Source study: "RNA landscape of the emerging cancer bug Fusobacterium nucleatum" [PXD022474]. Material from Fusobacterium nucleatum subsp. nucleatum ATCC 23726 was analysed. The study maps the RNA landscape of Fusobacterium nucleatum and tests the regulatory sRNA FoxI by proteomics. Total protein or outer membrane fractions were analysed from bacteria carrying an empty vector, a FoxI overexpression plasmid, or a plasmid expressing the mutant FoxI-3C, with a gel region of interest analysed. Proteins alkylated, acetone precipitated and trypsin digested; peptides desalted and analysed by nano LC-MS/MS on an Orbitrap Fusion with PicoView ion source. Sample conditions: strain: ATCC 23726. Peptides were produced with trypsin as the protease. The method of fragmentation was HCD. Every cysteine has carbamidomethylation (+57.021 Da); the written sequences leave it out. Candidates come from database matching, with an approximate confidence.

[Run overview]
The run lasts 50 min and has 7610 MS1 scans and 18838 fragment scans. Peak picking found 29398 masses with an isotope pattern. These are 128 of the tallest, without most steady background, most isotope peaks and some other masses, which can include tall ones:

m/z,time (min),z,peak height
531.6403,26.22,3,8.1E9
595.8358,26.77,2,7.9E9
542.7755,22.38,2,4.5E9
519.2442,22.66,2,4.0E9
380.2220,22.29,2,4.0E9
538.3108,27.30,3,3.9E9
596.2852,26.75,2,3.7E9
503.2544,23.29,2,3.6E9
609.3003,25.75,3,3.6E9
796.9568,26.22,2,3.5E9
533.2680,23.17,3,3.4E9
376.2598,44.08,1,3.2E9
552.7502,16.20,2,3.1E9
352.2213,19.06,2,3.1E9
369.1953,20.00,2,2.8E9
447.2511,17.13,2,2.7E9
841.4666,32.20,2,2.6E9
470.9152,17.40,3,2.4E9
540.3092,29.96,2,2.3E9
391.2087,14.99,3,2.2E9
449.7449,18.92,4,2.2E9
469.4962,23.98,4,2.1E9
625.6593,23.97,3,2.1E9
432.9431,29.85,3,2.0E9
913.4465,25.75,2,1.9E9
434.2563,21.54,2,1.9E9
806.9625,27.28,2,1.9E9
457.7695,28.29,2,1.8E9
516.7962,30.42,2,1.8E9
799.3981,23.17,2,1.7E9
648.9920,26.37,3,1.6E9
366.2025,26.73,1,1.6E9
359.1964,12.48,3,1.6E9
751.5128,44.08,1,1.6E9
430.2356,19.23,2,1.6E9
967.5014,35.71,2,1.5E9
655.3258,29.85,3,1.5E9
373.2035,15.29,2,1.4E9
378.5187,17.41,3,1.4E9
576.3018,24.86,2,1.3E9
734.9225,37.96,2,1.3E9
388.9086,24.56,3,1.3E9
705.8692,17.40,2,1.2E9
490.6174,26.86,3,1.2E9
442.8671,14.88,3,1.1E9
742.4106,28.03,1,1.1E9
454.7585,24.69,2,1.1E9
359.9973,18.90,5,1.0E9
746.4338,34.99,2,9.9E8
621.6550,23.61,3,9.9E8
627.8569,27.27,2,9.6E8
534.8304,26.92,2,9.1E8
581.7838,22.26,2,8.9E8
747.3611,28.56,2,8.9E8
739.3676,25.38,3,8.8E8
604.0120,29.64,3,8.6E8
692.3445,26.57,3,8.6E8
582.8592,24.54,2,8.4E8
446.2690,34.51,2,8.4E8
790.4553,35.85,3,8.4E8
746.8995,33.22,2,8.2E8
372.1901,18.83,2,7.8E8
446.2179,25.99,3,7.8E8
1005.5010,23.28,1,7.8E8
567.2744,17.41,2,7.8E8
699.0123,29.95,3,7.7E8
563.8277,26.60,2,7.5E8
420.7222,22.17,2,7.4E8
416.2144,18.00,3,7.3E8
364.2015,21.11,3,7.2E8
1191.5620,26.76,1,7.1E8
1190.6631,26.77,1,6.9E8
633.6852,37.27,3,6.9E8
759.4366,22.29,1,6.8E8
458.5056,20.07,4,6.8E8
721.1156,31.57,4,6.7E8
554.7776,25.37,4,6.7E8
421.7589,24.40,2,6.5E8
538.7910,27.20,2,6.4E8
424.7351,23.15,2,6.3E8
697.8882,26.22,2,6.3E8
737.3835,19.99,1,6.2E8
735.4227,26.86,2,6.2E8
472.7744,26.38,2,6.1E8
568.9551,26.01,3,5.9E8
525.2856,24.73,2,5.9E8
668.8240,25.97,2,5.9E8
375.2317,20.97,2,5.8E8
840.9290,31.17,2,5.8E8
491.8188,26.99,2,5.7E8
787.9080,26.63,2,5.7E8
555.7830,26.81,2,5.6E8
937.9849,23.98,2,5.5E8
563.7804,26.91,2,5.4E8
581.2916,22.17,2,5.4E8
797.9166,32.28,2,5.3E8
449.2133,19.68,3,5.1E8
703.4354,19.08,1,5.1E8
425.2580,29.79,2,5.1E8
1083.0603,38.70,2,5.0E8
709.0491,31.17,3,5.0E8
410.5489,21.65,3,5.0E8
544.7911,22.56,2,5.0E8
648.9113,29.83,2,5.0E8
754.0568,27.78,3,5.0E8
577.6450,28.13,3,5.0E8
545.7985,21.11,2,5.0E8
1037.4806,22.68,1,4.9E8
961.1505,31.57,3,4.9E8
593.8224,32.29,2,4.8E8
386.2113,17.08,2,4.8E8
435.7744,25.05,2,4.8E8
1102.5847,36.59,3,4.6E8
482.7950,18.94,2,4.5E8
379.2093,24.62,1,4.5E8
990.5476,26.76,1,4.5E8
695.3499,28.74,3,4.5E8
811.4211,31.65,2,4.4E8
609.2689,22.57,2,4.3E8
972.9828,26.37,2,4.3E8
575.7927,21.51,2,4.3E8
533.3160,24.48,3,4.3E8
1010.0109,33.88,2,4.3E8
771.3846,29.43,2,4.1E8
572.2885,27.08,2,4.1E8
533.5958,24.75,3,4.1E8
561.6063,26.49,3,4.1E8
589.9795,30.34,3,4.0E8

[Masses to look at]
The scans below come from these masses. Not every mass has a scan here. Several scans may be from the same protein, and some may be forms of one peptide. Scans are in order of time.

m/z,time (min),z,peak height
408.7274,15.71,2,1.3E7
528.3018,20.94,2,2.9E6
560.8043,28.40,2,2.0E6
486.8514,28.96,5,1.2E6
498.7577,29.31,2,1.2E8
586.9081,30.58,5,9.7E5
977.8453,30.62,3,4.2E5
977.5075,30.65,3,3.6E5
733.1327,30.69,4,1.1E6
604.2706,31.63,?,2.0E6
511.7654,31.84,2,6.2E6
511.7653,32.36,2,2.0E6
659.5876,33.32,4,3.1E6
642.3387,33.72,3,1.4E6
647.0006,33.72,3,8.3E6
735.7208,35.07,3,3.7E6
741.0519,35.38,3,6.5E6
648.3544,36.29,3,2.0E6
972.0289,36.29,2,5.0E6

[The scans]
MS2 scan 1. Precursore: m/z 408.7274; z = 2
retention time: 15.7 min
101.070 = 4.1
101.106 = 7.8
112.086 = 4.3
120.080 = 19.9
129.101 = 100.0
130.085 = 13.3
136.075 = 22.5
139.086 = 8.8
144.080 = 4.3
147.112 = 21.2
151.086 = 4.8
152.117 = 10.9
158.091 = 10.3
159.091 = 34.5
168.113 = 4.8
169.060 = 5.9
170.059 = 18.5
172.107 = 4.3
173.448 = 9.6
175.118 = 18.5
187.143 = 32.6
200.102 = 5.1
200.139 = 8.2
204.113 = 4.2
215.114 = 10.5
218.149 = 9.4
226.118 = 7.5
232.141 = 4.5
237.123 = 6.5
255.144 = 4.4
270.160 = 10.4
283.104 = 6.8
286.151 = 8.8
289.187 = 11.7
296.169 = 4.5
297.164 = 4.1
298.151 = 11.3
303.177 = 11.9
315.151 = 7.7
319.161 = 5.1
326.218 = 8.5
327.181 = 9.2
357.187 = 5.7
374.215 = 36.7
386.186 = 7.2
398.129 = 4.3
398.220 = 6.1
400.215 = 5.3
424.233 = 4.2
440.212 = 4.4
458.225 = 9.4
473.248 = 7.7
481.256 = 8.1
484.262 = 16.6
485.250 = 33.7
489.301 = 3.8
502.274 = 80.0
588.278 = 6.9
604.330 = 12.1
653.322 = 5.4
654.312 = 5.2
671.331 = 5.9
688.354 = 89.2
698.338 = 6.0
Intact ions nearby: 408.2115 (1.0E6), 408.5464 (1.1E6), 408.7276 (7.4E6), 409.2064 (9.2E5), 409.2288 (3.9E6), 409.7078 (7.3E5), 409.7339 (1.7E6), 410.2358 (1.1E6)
Peak annotations: imm. Q = 101.07 | a1 = 101.11 | imm. R-NH3 = 112.09 | y1-NH3 = 158.09 | imm. W = 159.09 | int. QA-CO = 172.11 | y1 = 175.12 | int. QA = 200.10 | y2-NH3 = 215.11 | y2 = 232.14 | y3-NH3 = 286.15 | y3 = 303.18 | y4-NH3 = 357.19 | y4 = 374.22 | int. WQA = 386.19 | parent-NH3^2 = 400.22 | y5-NH3 = 485.25 | y5 = 502.27 | y6-NH3 = 671.33 | y6 = 688.35
Proposed sequence: KWQAAGR (confidence 0.99)
Protein: Oxidoreductase, 2-nitropropane dioxygenase family protein (HMPREF0397_0307, D5RAS2)

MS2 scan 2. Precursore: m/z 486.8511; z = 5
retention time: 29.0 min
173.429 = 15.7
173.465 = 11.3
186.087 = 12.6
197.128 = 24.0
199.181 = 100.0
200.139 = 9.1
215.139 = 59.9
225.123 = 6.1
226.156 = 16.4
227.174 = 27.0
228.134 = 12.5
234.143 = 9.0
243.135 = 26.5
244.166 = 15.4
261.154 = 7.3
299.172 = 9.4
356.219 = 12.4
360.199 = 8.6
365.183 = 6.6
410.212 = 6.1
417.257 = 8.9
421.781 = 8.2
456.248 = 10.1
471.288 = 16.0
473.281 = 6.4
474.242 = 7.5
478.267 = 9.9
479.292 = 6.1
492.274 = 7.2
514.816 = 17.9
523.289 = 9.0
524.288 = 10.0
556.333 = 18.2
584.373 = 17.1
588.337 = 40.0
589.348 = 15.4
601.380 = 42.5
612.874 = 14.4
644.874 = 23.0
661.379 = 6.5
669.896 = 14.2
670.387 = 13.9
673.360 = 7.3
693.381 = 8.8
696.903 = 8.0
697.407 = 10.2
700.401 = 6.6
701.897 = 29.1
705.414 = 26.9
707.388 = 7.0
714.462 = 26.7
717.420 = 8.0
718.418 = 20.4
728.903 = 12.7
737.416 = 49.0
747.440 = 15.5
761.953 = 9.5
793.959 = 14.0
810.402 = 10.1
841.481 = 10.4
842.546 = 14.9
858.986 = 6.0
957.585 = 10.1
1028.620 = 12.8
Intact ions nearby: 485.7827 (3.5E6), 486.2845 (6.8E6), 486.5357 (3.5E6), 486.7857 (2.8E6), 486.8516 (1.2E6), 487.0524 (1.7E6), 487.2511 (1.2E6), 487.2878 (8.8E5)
Peak annotations: y2 = 234.14 | y8^2 = 474.24 | b9^2 = 492.27 | y7 = 810.40
Proposed sequence: KICGDKPLACNILHALNDYSK (confidence 0.30) / KICGDKPLACNILHAINDYSK (confidence 0.30)
Leucine and isoleucine cannot be told apart here.
Protein: Oxidoreductase, 2-nitropropane dioxygenase family protein (HMPREF0397_0307, D5RAS2), if the peptide is right
Likely co-fragmented peptide: LIELANLM(ox)ADKLIANRK [z=4] - b2 = 227.17 | b3 = 356.22 | y3 = 417.26 | y5 = 601.38 | y6 = 714.46 | y8 = 957.59 | y9 = 1028.62

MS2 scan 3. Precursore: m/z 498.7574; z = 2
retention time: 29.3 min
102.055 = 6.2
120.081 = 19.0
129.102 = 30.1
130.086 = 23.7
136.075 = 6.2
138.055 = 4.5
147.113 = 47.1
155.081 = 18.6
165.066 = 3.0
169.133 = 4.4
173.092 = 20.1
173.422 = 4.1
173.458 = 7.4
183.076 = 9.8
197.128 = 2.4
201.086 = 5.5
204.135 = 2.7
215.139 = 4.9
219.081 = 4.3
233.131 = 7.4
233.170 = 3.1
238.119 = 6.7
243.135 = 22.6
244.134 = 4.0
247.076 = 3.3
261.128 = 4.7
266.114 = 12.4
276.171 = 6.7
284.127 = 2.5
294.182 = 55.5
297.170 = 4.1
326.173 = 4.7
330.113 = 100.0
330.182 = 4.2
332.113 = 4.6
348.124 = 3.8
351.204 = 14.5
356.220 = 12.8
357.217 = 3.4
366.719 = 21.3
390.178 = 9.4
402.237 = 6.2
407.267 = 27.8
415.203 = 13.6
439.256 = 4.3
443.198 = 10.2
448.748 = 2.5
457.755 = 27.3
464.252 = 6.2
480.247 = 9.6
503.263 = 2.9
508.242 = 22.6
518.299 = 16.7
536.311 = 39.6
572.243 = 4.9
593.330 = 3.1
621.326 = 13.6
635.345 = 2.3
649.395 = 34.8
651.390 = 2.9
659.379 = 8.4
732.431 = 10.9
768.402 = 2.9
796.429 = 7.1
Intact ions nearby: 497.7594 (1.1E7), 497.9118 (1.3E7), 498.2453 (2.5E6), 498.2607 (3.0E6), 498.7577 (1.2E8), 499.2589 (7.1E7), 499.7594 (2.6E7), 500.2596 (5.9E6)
Peak annotations: a1 = 102.06 | imm. F = 120.08 | y1-H2O = 129.10 | y1-NH3 = 130.09 | y1 = 147.11 | a2 = 173.09 | b2-H2O = 183.08 | b2 = 201.09 | int. IE-CO = 215.14 | int. AM(ox) = 219.08 | int. M(ox)I-CO = 233.13 | int. IE = 243.14 | int. M(ox)I = 261.13 | y2-H2O = 276.17 | b3-CH4SO = 284.13 | y2 = 294.18 | b3-H2O = 330.11 | b3 = 348.12 | int. IEL = 356.22 | y3 = 407.27 | b4-H2O = 443.20 | y4-H2O = 518.30 | y4 = 536.31 | b5-H2O = 572.24 | y5 = 649.40 | y6-CH4SO = 732.43 | y6 = 796.43
Proposed sequence: EAM(ox)IELFK (confidence 0.35) / EAM(ox)LELFK (confidence 0.30) / EAM(ox)IEIFK (confidence 0.30)
Leucine and isoleucine cannot be told apart here.
Protein: Oxidoreductase, 2-nitropropane dioxygenase family protein (HMPREF0397_0307, D5RAS2)

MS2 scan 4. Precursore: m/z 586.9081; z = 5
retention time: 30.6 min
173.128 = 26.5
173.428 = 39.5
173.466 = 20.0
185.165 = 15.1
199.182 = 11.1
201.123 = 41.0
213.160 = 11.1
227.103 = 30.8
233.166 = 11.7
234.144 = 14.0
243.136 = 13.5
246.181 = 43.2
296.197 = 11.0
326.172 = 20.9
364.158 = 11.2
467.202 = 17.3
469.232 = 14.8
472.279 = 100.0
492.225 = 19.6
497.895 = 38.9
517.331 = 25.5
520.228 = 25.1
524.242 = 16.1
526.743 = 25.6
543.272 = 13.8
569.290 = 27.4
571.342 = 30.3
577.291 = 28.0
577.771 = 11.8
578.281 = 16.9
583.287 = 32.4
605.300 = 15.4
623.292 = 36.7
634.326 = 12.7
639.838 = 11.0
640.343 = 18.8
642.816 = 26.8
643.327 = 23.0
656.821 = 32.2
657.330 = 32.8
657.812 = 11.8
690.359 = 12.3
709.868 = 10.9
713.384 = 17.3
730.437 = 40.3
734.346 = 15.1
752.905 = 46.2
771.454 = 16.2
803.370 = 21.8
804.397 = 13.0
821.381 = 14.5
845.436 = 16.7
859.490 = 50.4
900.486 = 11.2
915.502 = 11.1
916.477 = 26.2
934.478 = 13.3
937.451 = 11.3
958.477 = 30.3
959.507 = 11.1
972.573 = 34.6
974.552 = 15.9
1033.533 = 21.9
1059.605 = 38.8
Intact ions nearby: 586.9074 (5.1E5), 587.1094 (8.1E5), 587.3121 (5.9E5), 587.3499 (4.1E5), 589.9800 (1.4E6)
Peak annotations: y2 = 246.18 | int. VPE = 326.17 | b5 = 467.20 | b10^2 = 469.23 | y4 = 472.28 | int. PEHQ = 492.23 | b11^2 = 526.74 | y5 = 571.34 | b12^2 = 583.29 | b7 = 623.29 | b13^2 = 656.82 | int. PEHQLE = 734.35 | y13^2 = 752.91 | y7 = 771.45 | b10 = 937.45
Proposed sequence: SGGHQGVKADDLFIPEHQLESIVPEVK at M+1 (confidence 0.45) / SGGHQGVKADDLFLPEHQLESIVPEVK at M+1 (confidence 0.45)
Leucine and isoleucine cannot be told apart here.
Protein: Oxidoreductase, 2-nitropropane dioxygenase family protein (HMPREF0397_0307, D5RAS2)

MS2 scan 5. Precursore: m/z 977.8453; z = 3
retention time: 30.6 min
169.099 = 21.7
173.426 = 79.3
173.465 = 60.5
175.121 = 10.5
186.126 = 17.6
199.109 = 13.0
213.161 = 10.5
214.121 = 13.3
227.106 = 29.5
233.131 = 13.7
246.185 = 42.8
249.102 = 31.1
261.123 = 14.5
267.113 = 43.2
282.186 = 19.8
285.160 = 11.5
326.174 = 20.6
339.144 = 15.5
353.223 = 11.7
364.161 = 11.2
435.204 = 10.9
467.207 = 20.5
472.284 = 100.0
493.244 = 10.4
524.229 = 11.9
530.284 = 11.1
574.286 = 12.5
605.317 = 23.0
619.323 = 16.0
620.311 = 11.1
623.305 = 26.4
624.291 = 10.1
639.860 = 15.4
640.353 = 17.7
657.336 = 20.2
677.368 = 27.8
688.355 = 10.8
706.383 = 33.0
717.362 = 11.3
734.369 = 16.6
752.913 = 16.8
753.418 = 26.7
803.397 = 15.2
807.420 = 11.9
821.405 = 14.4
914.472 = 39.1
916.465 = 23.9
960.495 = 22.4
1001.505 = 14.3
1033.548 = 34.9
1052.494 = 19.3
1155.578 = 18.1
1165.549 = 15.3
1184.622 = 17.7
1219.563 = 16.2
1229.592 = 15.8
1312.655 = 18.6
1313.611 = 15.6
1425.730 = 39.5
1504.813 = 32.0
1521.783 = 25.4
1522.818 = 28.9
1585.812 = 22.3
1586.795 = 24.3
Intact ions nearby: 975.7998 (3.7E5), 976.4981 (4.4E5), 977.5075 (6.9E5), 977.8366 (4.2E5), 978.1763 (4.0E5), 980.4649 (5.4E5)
Peak annotations: y2 = 246.19 | int. QGV = 285.16 | int. VPE = 326.17 | b4 = 339.14 | b5 = 467.21 | y4 = 472.28 | b6 = 524.23 | b12-H2O^2 = 574.29 | b7 = 623.31 | y11^2 = 639.86 | b8-NH3 = 734.37 | y13^2 = 752.91 | y13^2 iso1 = 753.42 | b11 = 1052.49 | b12 = 1165.55 | b13 = 1312.66 | b14 = 1425.73 | y13 = 1504.81
Proposed sequence: SGGHQGVKADDLFIPEHQLESIVPEVK at M+2 (confidence 0.45) / SGGHQGVKADDLFLPEHQLESIVPEVK at M+2 (confidence 0.45)
Leucine and isoleucine cannot be told apart here.
Protein: Oxidoreductase, 2-nitropropane dioxygenase family protein (HMPREF0397_0307, D5RAS2)

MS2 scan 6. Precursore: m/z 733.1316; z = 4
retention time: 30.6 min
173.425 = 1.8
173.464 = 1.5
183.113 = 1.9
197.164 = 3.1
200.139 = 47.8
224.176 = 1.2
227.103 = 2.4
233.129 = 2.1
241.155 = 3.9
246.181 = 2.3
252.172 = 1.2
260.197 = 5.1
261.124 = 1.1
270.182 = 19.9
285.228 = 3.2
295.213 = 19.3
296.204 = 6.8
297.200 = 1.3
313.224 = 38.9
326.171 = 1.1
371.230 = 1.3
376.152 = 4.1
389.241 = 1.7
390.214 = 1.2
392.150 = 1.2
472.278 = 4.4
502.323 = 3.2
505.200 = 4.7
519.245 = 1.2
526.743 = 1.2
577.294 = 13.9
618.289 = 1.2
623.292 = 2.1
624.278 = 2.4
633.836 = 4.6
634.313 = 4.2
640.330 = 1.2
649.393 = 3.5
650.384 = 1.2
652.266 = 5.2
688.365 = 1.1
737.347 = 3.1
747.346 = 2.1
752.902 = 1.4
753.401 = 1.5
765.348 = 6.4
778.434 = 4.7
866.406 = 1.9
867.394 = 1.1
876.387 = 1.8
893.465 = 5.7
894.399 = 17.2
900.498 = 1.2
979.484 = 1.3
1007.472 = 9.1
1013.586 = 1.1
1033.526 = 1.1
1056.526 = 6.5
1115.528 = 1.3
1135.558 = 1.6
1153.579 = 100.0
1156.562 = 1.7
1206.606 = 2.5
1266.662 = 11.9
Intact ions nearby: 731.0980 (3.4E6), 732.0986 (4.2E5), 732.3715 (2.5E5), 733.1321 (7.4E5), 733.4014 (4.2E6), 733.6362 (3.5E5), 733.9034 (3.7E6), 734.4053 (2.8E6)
Peak annotations: y2 = 246.18 | y4 = 472.28 | b11^2 = 526.74 | b7 = 623.29 | y13^2 = 752.90 | y13^2 iso1 = 753.40 | y8 = 900.50 | y9 = 1013.59
Proposed sequence: SGGHQGVKADDLFIPEHQLESIVPEVK (confidence 0.45) / SGGHQGVKADDLFLPEHQLESIVPEVK (confidence 0.45)
Leucine and isoleucine cannot be told apart here.
Protein: Oxidoreductase, 2-nitropropane dioxygenase family protein (HMPREF0397_0307, D5RAS2)
Likely co-fragmented peptide: AKIPYDEFLEIK [z=2] - b2 = 200.14 | y2 = 260.20 | b3 = 313.22 | y3 = 389.24 | y4 = 502.32 | y5 = 649.39 | b6 = 688.37 | y6 = 778.43 | y7 = 893.47 | y8 = 1056.53 | y9 = 1153.58 | b10 = 1206.61 | y10 = 1266.66

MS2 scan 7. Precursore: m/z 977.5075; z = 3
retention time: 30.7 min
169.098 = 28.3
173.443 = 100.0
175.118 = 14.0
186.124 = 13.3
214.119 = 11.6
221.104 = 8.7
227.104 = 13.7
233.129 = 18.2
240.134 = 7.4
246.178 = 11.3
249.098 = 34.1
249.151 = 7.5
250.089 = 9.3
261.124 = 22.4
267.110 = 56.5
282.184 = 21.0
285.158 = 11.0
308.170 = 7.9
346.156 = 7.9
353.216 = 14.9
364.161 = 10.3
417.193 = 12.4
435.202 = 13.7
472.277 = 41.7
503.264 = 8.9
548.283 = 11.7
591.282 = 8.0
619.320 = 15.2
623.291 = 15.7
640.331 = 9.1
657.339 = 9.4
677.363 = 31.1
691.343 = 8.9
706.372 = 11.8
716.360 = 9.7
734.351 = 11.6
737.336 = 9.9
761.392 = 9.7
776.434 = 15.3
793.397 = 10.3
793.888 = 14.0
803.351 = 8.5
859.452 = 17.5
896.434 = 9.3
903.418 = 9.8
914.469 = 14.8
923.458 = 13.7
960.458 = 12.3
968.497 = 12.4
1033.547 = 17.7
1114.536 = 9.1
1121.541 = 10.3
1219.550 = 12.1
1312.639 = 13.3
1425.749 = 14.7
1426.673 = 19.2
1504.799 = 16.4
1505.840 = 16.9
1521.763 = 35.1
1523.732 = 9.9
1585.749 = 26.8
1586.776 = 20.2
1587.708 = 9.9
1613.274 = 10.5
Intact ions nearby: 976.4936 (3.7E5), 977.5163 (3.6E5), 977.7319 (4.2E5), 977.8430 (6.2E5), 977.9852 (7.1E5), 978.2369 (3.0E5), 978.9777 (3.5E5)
Peak annotations: y2 = 246.18 | y4 = 472.28 | b7 = 623.29 | b8-NH3 = 734.35 | b21-H2O^2 = 1114.54 | b13 = 1312.64 | y13 = 1504.80
Proposed sequence: SGGHQGVKADDLFIPEHQLESIVPEVK at M+1 (confidence 0.30) / SGGHQGVKADDLFLPEHQLESIVPEVK at M+1 (confidence 0.30)
Leucine and isoleucine cannot be told apart here.
Protein: Oxidoreductase, 2-nitropropane dioxygenase family protein (HMPREF0397_0307, D5RAS2), if the peptide is right

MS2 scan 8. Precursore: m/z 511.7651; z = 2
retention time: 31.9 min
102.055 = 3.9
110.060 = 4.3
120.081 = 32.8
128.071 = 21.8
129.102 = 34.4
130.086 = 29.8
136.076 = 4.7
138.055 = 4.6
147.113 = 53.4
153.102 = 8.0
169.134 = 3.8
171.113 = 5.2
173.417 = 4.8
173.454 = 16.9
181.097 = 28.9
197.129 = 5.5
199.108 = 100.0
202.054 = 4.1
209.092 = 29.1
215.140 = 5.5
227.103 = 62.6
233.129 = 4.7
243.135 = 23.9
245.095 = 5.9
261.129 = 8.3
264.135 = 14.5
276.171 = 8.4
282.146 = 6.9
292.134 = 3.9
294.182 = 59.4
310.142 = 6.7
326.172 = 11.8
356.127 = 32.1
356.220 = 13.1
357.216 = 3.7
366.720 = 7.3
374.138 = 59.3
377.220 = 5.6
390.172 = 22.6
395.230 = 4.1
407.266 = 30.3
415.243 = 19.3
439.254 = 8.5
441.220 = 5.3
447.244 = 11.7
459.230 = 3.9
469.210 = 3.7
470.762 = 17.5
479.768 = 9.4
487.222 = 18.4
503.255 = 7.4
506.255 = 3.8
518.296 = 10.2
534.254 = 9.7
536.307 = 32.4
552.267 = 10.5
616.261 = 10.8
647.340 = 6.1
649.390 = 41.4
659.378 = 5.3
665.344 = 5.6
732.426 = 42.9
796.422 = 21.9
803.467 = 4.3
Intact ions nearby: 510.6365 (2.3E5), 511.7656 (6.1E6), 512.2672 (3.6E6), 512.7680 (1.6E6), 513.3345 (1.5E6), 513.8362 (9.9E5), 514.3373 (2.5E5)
Peak annotations: imm. E = 102.06 | imm. F = 120.08 | a1 = 128.07 | y1-H2O = 129.10 | y1-NH3 = 130.09 | y1 = 147.11 | a2 = 199.11 | b2-H2O = 209.09 | int. IE-CO = 215.14 | b2 = 227.10 | int. IE = 243.14 | y2-H2O = 276.17 | y2 = 294.18 | b3-CH4SO = 310.14 | b3-H2O = 356.13 | int. IEL = 356.22 | b3 = 374.14 | int. M(ox)IE = 390.17 | y3 = 407.27 | a4 = 459.23 | b4-H2O = 469.21 | parent-CH4SO^2 = 479.77 | b4 = 487.22 | parent-NH3^2 = 503.26 | y4-H2O = 518.30 | y4 = 536.31 | b5-CH4SO = 552.27 | b5 = 616.26 | y5 = 649.39 | y6-CH4SO = 732.43 | y6 = 796.42 | y7-CH4SO = 803.47
Proposed sequence: (+26)-EAM(ox)IELFK (confidence 0.30) / (+26)-EAM(ox)LELFK (confidence 0.30) / (+26)-EAM(ox)IEIFK (confidence 0.30)
Leucine and isoleucine cannot be told apart here.
Protein: Oxidoreductase, 2-nitropropane dioxygenase family protein (HMPREF0397_0307, D5RAS2)

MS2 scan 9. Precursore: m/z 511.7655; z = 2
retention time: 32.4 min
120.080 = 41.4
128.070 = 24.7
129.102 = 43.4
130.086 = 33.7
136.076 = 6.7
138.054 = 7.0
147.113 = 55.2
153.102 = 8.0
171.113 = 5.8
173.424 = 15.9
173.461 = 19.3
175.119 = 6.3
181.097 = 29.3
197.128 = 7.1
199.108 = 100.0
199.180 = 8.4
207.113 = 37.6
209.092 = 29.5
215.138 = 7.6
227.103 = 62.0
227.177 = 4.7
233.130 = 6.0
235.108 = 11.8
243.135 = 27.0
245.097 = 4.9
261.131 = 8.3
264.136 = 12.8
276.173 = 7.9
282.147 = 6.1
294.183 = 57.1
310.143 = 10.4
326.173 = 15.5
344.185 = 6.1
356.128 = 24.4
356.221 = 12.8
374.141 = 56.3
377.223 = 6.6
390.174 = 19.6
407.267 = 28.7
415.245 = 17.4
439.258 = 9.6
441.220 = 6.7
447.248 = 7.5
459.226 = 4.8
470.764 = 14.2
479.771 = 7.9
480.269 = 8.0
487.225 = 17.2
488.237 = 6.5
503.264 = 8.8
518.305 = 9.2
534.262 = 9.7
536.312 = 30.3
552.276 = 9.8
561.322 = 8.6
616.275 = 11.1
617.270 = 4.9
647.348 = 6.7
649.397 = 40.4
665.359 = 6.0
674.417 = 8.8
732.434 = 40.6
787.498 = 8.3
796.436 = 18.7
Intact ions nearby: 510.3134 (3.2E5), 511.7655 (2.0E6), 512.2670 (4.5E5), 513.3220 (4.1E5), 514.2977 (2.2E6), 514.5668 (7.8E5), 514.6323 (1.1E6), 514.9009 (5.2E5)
Peak annotations: imm. F = 120.08 | a1 = 128.07 | y1-H2O = 129.10 | y1-NH3 = 130.09 | y1 = 147.11 | a2 = 199.11 | b2-H2O = 209.09 | int. IE-CO = 215.14 | b2 = 227.10 | int. IE = 243.14 | int. M(ox)I = 261.13 | y2-H2O = 276.17 | y2 = 294.18 | b3-CH4SO = 310.14 | b3-H2O = 356.13 | int. IEL = 356.22 | b3 = 374.14 | int. M(ox)IE = 390.17 | y3 = 407.27 | parent-CH4SO^2 = 479.77 | parent-CH4SO^2 iso1 = 480.27 | b4 = 487.23 | y4-H2O = 518.31 | y4 = 536.31 | b5 = 616.28 | y5 = 649.40 | b6-CH4SO = 665.36 | y6-CH4SO = 732.43 | y6 = 796.44
Proposed sequence: (+26)-EAM(ox)IELFK (confidence 0.30) / (+26)-EAM(ox)LELFK (confidence 0.30) / (+26)-EAM(ox)IEIFK (confidence 0.30)
Leucine and isoleucine cannot be told apart here.
Protein: Oxidoreductase, 2-nitropropane dioxygenase family protein (HMPREF0397_0307, D5RAS2)

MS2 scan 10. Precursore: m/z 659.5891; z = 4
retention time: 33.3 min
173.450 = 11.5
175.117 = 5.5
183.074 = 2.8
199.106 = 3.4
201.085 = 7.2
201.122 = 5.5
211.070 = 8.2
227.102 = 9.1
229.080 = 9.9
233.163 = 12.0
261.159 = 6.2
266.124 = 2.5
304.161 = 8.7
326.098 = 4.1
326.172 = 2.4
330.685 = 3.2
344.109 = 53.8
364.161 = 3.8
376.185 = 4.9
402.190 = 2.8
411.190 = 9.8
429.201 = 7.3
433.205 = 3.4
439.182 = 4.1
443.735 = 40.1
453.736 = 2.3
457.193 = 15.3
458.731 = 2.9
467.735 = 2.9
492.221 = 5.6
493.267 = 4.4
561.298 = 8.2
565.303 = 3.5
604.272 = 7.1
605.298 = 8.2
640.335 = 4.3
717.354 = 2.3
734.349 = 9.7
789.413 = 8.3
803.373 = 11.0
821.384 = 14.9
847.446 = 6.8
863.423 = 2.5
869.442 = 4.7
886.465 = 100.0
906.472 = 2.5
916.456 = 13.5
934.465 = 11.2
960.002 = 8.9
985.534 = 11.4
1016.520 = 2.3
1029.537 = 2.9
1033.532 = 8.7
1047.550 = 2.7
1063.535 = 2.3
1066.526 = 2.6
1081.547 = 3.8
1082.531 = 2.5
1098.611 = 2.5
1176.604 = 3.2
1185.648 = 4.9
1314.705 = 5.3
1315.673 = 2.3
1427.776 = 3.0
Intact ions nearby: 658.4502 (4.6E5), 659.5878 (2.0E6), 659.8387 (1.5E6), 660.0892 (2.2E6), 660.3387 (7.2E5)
Peak annotations: y1 = 175.12 | int. PE-CO = 199.11 | a2 = 201.09 | int. SI = 201.12 | b2-H2O = 211.07 | int. PE = 227.10 | b2 = 229.08 | int. LF-CO = 233.16 | int. LF = 261.16 | int. HQ = 266.12 | y2 = 304.16 | b3-H2O = 326.10 | int. VPE = 326.17 | y5^2 = 330.69 | b3 = 344.11 | int. PEH = 364.16 | int. DLF = 376.19 | a4 = 429.20 | y3 = 433.21 | b4-H2O = 439.18 | y7^2 = 443.74 | b4 = 457.19 | int. PEHQ = 492.22 | y8^2 = 493.27 | y4 = 561.30 | b5 = 604.27 | y16^3 = 640.34 | b6 = 717.35 | int. PEHQLE = 734.35 | y6 = 789.41 | y7-NH3 = 869.44 | y7 = 886.47 | y16^2 = 960.00 | y8 = 985.53 | y17^2 = 1016.52 | y18-NH3^2 = 1081.55 | y9 = 1098.61 | y10 = 1185.65 | y11 = 1314.71 | y12 = 1427.78
Proposed sequence: (ac)-ADDLFIPEHQLESIVPEVKEER (confidence 0.45) / (ac)-ADDLFLPEHQLESIVPEVKEER (confidence 0.45)
Leucine and isoleucine cannot be told apart here.
Protein: Oxidoreductase, 2-nitropropane dioxygenase family protein (HMPREF0397_0307, D5RAS2)

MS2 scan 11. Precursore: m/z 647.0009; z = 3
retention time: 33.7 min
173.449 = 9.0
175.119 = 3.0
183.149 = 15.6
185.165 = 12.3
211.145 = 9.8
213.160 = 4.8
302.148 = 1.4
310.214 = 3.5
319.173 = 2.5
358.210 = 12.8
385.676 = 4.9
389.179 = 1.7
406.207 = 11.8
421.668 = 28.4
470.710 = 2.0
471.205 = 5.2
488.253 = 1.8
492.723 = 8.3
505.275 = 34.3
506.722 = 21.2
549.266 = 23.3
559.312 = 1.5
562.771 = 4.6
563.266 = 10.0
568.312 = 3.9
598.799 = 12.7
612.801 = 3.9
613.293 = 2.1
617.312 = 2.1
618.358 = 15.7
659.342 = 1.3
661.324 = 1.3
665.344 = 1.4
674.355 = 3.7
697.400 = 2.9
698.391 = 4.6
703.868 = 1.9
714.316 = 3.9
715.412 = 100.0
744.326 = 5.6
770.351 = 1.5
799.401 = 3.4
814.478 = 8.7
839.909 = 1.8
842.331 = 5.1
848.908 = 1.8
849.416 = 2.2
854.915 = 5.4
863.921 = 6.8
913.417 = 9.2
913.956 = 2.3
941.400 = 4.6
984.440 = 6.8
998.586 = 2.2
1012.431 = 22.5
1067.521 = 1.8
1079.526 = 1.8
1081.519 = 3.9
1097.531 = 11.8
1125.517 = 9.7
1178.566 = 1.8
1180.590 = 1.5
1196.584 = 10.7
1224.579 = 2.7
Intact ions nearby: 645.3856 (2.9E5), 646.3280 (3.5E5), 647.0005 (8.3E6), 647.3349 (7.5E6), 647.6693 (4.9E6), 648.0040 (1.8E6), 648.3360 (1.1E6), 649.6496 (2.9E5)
Peak annotations: y1 = 175.12 | int. PI-CO = 183.15 | a2 = 185.17 | int. PI = 211.15 | b2 = 213.16 | y3-NH3 = 302.15 | int. IVP = 310.21 | y3 = 319.17 | y7^2 = 358.21 | y4-NH3 = 389.18 | y4 = 406.21 | y5-NH3 = 488.25 | y5 = 505.28 | y12-NH3^2 = 617.31 | y6 = 618.36 | y13-H2O^2 = 665.34 | y13^2 = 674.36 | y7-H2O = 697.40 | y7-NH3 = 698.39 | y7 = 715.41 | y15^2 = 799.40 | y8 = 814.48 | b7 = 842.33 | y16-H2O^2 = 854.92 | y16^2 = 863.92 | b8 = 941.40 | a9 = 984.44 | b9 = 1012.43 | b10 = 1125.52 | a11 = 1196.58 | b11 = 1224.58
Proposed sequence: LVESYPDVAIVPIVSSGR and a calcium ion in place of two protons (+37.947 Da), position not fixed by the fragments (confidence 0.90)
Protein: Oxidoreductase, 2-nitropropane dioxygenase family protein (HMPREF0397_0307, D5RAS2)

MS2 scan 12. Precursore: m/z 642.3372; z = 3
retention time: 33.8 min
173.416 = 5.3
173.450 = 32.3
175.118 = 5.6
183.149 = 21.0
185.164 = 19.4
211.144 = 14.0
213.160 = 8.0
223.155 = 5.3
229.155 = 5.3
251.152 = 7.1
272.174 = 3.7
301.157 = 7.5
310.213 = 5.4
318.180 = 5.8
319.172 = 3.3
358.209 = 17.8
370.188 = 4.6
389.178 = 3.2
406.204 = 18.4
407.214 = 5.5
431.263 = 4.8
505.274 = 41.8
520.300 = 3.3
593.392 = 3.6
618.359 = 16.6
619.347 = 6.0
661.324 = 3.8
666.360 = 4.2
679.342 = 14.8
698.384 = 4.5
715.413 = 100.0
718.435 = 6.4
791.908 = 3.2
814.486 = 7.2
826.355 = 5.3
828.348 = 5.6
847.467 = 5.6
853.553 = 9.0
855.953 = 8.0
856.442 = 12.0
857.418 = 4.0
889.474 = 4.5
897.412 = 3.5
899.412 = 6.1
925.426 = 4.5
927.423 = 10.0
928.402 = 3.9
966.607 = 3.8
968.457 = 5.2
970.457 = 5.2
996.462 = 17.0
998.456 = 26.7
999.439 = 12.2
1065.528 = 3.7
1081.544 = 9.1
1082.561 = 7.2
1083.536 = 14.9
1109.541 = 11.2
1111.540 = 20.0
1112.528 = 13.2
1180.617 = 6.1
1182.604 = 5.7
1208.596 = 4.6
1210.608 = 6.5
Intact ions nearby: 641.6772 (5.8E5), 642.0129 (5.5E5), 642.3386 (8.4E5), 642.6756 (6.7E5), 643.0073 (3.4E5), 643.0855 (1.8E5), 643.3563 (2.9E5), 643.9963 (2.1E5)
Relative to scan 11, the neutral mass is about 13.99 Da lighter. The peaks in common include scan 11's y1, y3, y4, y5, y6, y7, y7^2 and y8. Moved by the same mass: that scan's b7 to 828.35, b9 to 998.46, b10 to 1111.54, b11 to 1210.61.
Peak annotations: y1 = 175.12 | int. PI-CO = 183.15 | a2 = 185.16 | int. PI = 211.14 | b2 = 213.16 | y3-H2O = 301.16 | int. IVP = 310.21 | y3 = 319.17 | y7^2 = 358.21 | y4-NH3 = 389.18 | y4 = 406.20 | y5 = 505.27 | y6 = 618.36 | y7-NH3 = 698.38 | y7 = 715.41 | y8 = 814.49 | b7 = 828.35 | b9 = 998.46 | a10 = 1083.54 | b10 = 1111.54 | a11 = 1182.60 | b11 = 1210.61
Proposed sequence: LVESYPDVAIVPIVSSGR plus an aluminium ion in place of three protons (+23.958 Da), site not determined (confidence 0.90)
Protein: Oxidoreductase, 2-nitropropane dioxygenase family protein (HMPREF0397_0307, D5RAS2)

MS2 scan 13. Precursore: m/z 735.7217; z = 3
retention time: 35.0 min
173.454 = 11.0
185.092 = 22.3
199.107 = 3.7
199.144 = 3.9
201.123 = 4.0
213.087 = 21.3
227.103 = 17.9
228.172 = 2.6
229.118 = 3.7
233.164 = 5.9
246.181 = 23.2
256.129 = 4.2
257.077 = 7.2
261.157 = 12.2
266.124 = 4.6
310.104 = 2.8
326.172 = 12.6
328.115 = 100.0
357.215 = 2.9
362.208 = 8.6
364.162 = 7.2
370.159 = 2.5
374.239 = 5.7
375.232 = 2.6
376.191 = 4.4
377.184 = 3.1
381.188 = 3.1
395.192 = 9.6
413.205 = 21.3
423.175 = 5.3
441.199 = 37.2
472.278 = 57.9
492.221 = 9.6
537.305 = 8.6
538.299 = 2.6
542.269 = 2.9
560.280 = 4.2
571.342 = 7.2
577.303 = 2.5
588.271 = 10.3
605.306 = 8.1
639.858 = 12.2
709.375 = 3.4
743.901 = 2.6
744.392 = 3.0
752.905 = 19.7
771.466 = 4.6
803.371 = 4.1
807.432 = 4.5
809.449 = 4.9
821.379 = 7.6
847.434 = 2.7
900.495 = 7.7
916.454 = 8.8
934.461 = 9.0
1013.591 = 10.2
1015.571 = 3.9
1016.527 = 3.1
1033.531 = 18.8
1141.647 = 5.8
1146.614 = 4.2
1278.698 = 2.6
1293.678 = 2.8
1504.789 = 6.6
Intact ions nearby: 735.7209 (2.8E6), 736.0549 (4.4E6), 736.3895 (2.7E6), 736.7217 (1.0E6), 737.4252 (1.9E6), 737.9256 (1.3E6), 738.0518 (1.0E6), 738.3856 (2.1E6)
Peak annotations: a2 = 185.09 | int. PE-CO = 199.11 | int. SI = 201.12 | b2 = 213.09 | int. PE = 227.10 | y2-H2O = 228.17 | int. DL = 229.12 | y2 = 246.18 | int. HQ = 266.12 | b3-H2O = 310.10 | int. VPE = 326.17 | b3 = 328.12 | y3-H2O = 357.22 | int. PEH = 364.16 | a4 = 413.21 | b4 = 441.20 | y4 = 472.28 | int. PEHQ = 492.22 | y5 = 571.34 | b5 = 588.27 | int. PEHQL = 605.31 | y11^2 = 639.86 | y13-H2O^2 = 743.90 | y13-NH3^2 = 744.39 | y13^2 = 752.91 | y7 = 771.47 | y14^2 = 809.45 | y8 = 900.50 | y9 = 1013.59 | y10 = 1141.65 | y11 = 1278.70 | y13 = 1504.79
Proposed sequence: (+26)-ADDLFIPEHQLESIVPEVK (confidence 0.45) / (+26)-ADDLFLPEHQLESIVPEVK (confidence 0.45)
Leucine and isoleucine cannot be told apart here.
Protein: Oxidoreductase, 2-nitropropane dioxygenase family protein (HMPREF0397_0307, D5RAS2)

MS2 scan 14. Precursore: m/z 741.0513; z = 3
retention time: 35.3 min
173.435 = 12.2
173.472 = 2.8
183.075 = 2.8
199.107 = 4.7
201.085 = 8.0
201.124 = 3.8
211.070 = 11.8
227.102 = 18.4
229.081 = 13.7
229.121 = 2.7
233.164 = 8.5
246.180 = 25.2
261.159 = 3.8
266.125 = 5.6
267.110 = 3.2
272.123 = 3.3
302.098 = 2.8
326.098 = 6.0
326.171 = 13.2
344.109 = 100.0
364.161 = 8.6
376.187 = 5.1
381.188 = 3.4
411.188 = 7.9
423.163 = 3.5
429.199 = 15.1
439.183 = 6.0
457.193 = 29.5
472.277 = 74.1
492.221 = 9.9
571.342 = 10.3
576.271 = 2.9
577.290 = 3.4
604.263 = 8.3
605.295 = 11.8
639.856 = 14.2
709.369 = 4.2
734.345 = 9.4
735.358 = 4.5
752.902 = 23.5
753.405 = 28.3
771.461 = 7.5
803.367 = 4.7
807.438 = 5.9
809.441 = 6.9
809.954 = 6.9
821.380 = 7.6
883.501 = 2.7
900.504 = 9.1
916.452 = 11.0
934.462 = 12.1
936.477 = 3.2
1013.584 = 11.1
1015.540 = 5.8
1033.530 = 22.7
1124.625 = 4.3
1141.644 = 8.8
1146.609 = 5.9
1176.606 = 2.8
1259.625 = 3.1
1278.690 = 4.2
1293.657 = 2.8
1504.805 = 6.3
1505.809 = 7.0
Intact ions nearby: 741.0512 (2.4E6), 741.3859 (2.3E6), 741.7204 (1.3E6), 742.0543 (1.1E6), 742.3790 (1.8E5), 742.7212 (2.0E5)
Peak annotations: int. PE-CO = 199.11 | a2 = 201.09 | int. SI = 201.12 | b2-H2O = 211.07 | int. PE = 227.10 | b2 = 229.08 | int. LF-CO = 233.16 | y2 = 246.18 | int. LF = 261.16 | int. HQ = 266.13 | int. EH = 267.11 | b3-H2O = 326.10 | int. VPE = 326.17 | b3 = 344.11 | int. PEH = 364.16 | int. DLF = 376.19 | a4 = 429.20 | b4-H2O = 439.18 | b4 = 457.19 | y4 = 472.28 | int. PEHQ = 492.22 | y5 = 571.34 | b5 = 604.26 | y11^2 = 639.86 | int. PEHQLE = 734.35 | y13^2 = 752.90 | y13^2 iso1 = 753.41 | y7 = 771.46 | y14^2 = 809.44 | y8 = 900.50 | y9 = 1013.58 | y10-NH3 = 1124.63 | y10 = 1141.64 | y11 = 1278.69 | y13 = 1504.81 | y13 iso1 = 1505.81
Proposed sequence: (ac)-ADDLFIPEHQLESIVPEVK (confidence 0.45) / (ac)-ADDLFLPEHQLESIVPEVK (confidence 0.45)
Leucine and isoleucine cannot be told apart here.
Protein: Oxidoreductase, 2-nitropropane dioxygenase family protein (HMPREF0397_0307, D5RAS2)

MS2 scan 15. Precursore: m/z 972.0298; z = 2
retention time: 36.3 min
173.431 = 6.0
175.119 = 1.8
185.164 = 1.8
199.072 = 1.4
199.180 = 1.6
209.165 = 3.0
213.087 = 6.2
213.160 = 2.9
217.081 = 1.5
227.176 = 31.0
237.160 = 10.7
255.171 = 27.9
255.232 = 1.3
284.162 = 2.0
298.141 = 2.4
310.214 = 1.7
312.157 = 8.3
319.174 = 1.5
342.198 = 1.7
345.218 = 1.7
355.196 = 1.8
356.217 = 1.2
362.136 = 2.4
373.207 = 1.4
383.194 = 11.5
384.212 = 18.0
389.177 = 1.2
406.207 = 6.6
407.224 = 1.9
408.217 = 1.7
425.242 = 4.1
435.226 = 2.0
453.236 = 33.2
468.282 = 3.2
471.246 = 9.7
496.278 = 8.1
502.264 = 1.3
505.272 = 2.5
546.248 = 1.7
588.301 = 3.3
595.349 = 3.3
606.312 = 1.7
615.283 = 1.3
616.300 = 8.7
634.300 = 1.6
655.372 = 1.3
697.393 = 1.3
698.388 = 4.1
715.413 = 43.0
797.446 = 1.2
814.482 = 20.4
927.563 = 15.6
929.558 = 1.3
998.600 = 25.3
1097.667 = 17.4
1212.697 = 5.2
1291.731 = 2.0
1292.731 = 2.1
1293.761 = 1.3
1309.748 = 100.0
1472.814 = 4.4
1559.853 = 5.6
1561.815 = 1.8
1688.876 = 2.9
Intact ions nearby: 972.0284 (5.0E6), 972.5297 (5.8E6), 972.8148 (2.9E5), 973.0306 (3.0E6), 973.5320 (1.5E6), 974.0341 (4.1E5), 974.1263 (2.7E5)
Against scan 11, the neutral mass is about 4.06 Da heavier. The peaks in common include scan 11's y1, y3, y4, y5, y7 and y8.
Peak annotations: y1 = 175.12 | int. IV-CO = 185.16 | int. ES-H2O = 199.07 | int. PD = 213.09 | int. IV = 213.16 | int. ES = 217.08 | a2 = 227.18 | b2-H2O = 237.16 | b2 = 255.17 | int. IVP = 310.21 | int. PDV = 312.16 | y3 = 319.17 | a3 = 356.22 | int. PDVA = 383.19 | b3 = 384.21 | y4-NH3 = 389.18 | y4 = 406.21 | b4-H2O = 453.24 | b4 = 471.25 | int. PDVAI = 496.28 | y5 = 505.27 | int. PDVAIV = 595.35 | a5 = 606.31 | b5-H2O = 616.30 | b5 = 634.30 | y13^2 = 655.37 | y7-H2O = 697.39 | y7-NH3 = 698.39 | y7 = 715.41 | y8-NH3 = 797.45 | y8 = 814.48 | y9 = 927.56 | y10 = 998.60 | y11 = 1097.67 | y12 = 1212.70 | y13-H2O = 1291.73 | y13-NH3 = 1292.73 | y13 = 1309.75 | y14 = 1472.81 | y15 = 1559.85 | y16 = 1688.88
Proposed sequence: (ac)-LVESYPDVAIVPIVSSGR (confidence 0.85)
Protein: Oxidoreductase, 2-nitropropane dioxygenase family protein (HMPREF0397_0307, D5RAS2)

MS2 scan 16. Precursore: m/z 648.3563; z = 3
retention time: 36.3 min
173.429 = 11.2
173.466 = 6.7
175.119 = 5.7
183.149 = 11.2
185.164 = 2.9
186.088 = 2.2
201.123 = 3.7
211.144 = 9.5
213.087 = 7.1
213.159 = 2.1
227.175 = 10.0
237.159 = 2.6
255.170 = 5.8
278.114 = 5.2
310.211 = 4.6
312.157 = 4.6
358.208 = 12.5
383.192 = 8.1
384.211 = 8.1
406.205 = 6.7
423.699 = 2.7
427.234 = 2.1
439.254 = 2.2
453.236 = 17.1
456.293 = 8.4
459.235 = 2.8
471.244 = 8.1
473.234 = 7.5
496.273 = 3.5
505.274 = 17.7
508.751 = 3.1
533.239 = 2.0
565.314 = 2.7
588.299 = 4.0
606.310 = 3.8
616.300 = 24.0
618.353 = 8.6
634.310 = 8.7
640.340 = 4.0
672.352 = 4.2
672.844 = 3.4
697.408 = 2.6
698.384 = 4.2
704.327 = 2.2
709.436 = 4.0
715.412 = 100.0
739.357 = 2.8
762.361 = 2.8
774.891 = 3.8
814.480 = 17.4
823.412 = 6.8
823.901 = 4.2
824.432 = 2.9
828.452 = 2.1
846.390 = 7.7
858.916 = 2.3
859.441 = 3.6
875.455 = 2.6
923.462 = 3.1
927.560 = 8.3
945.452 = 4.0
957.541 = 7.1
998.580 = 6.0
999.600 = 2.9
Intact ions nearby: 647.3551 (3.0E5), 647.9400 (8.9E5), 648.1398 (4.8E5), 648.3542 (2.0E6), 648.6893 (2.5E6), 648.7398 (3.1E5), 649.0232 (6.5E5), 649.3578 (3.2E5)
Same neutral mass as scan 15, in a different charge state and at about the same time. Recurring here: that scan's b5, y1, y4, y5, y7, y8, y9 and y10.
Peak annotations: y1 = 175.12 | int. PI-CO = 183.15 | int. IV-CO = 185.16 | int. PI = 211.14 | int. PD = 213.09 | int. IV = 213.16 | a2 = 227.18 | b2-H2O = 237.16 | b2 = 255.17 | int. IVP = 310.21 | int. PDV = 312.16 | y7^2 = 358.21 | int. PDVA = 383.19 | b3 = 384.21 | y4 = 406.21 | b4-H2O = 453.24 | b4 = 471.24 | int. PDVAI = 496.27 | y5 = 505.27 | a5 = 606.31 | b5-H2O = 616.30 | y6 = 618.35 | b5 = 634.31 | y7-H2O = 697.41 | y7-NH3 = 698.38 | y7 = 715.41 | y8 = 814.48 | b7 = 846.39 | y9 = 927.56 | b8 = 945.45 | y10 = 998.58
Proposed sequence: (ac)-LVESYPDVAIVPIVSSGR (confidence 0.85)
Protein: Oxidoreductase, 2-nitropropane dioxygenase family protein (HMPREF0397_0307, D5RAS2)

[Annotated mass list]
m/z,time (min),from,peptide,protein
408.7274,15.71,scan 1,KWQAAGR,"Oxidoreductase, 2-nitropropane dioxygenase family protein (D5RAS2)"
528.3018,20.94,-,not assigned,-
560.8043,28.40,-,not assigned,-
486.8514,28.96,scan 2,KICGDKPLACNILHALNDYSK (only a guess),"Oxidoreductase, 2-nitropropane dioxygenase family protein (D5RAS2), if the peptide is right"
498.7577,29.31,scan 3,EAM(ox)IELFK (I or L uncertain),"Oxidoreductase, 2-nitropropane dioxygenase family protein (D5RAS2)"
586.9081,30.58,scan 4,SGGHQGVKADDLFIPEHQLESIVPEVK at M+1 (I or L uncertain),"Oxidoreductase, 2-nitropropane dioxygenase family protein (D5RAS2)"
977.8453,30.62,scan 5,SGGHQGVKADDLFIPEHQLESIVPEVK at M+2 (I or L uncertain),"Oxidoreductase, 2-nitropropane dioxygenase family protein (D5RAS2)"
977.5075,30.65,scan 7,SGGHQGVKADDLFIPEHQLESIVPEVK at M+1 (only a guess),"Oxidoreductase, 2-nitropropane dioxygenase family protein (D5RAS2), if the peptide is right"
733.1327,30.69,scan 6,SGGHQGVKADDLFIPEHQLESIVPEVK (I or L uncertain),"Oxidoreductase, 2-nitropropane dioxygenase family protein (D5RAS2)"
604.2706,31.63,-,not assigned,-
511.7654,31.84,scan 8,(+26)-EAM(ox)IELFK (I or L uncertain),"Oxidoreductase, 2-nitropropane dioxygenase family protein (D5RAS2)"
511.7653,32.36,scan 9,(+26)-EAM(ox)IELFK (I or L uncertain),"Oxidoreductase, 2-nitropropane dioxygenase family protein (D5RAS2)"
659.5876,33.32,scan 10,(ac)-ADDLFIPEHQLESIVPEVKEER (I or L uncertain),"Oxidoreductase, 2-nitropropane dioxygenase family protein (D5RAS2)"
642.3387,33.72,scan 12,"LVESYPDVAIVPIVSSGR, carrying an aluminium ion in place of three protons (+23.958 Da) at an undetermined site","Oxidoreductase, 2-nitropropane dioxygenase family protein (D5RAS2)"
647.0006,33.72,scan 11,LVESYPDVAIVPIVSSGR with a calcium ion in place of two protons (+37.947 Da) (unlocalised),"Oxidoreductase, 2-nitropropane dioxygenase family protein (D5RAS2)"
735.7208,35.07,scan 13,(+26)-ADDLFIPEHQLESIVPEVK (I or L uncertain),"Oxidoreductase, 2-nitropropane dioxygenase family protein (D5RAS2)"
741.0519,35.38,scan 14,(ac)-ADDLFIPEHQLESIVPEVK (I or L uncertain),"Oxidoreductase, 2-nitropropane dioxygenase family protein (D5RAS2)"
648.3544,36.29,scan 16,(ac)-LVESYPDVAIVPIVSSGR,"Oxidoreductase, 2-nitropropane dioxygenase family protein (D5RAS2)"
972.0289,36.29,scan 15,(ac)-LVESYPDVAIVPIVSSGR,"Oxidoreductase, 2-nitropropane dioxygenase family protein (D5RAS2)"

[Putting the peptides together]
- Scans 1, 3, 4, 5, 6, 8, 9, 10, 11, 12, 13, 14, 15 and 16: 6 peptides of Oxidoreductase, 2-nitropropane dioxygenase family protein (HMPREF0397_0307, D5RAS2). These scans cover residues 77-84, 134-151, 159-165 and 177-206 of its 382 residues. Scans 2 and 7 may belong here too.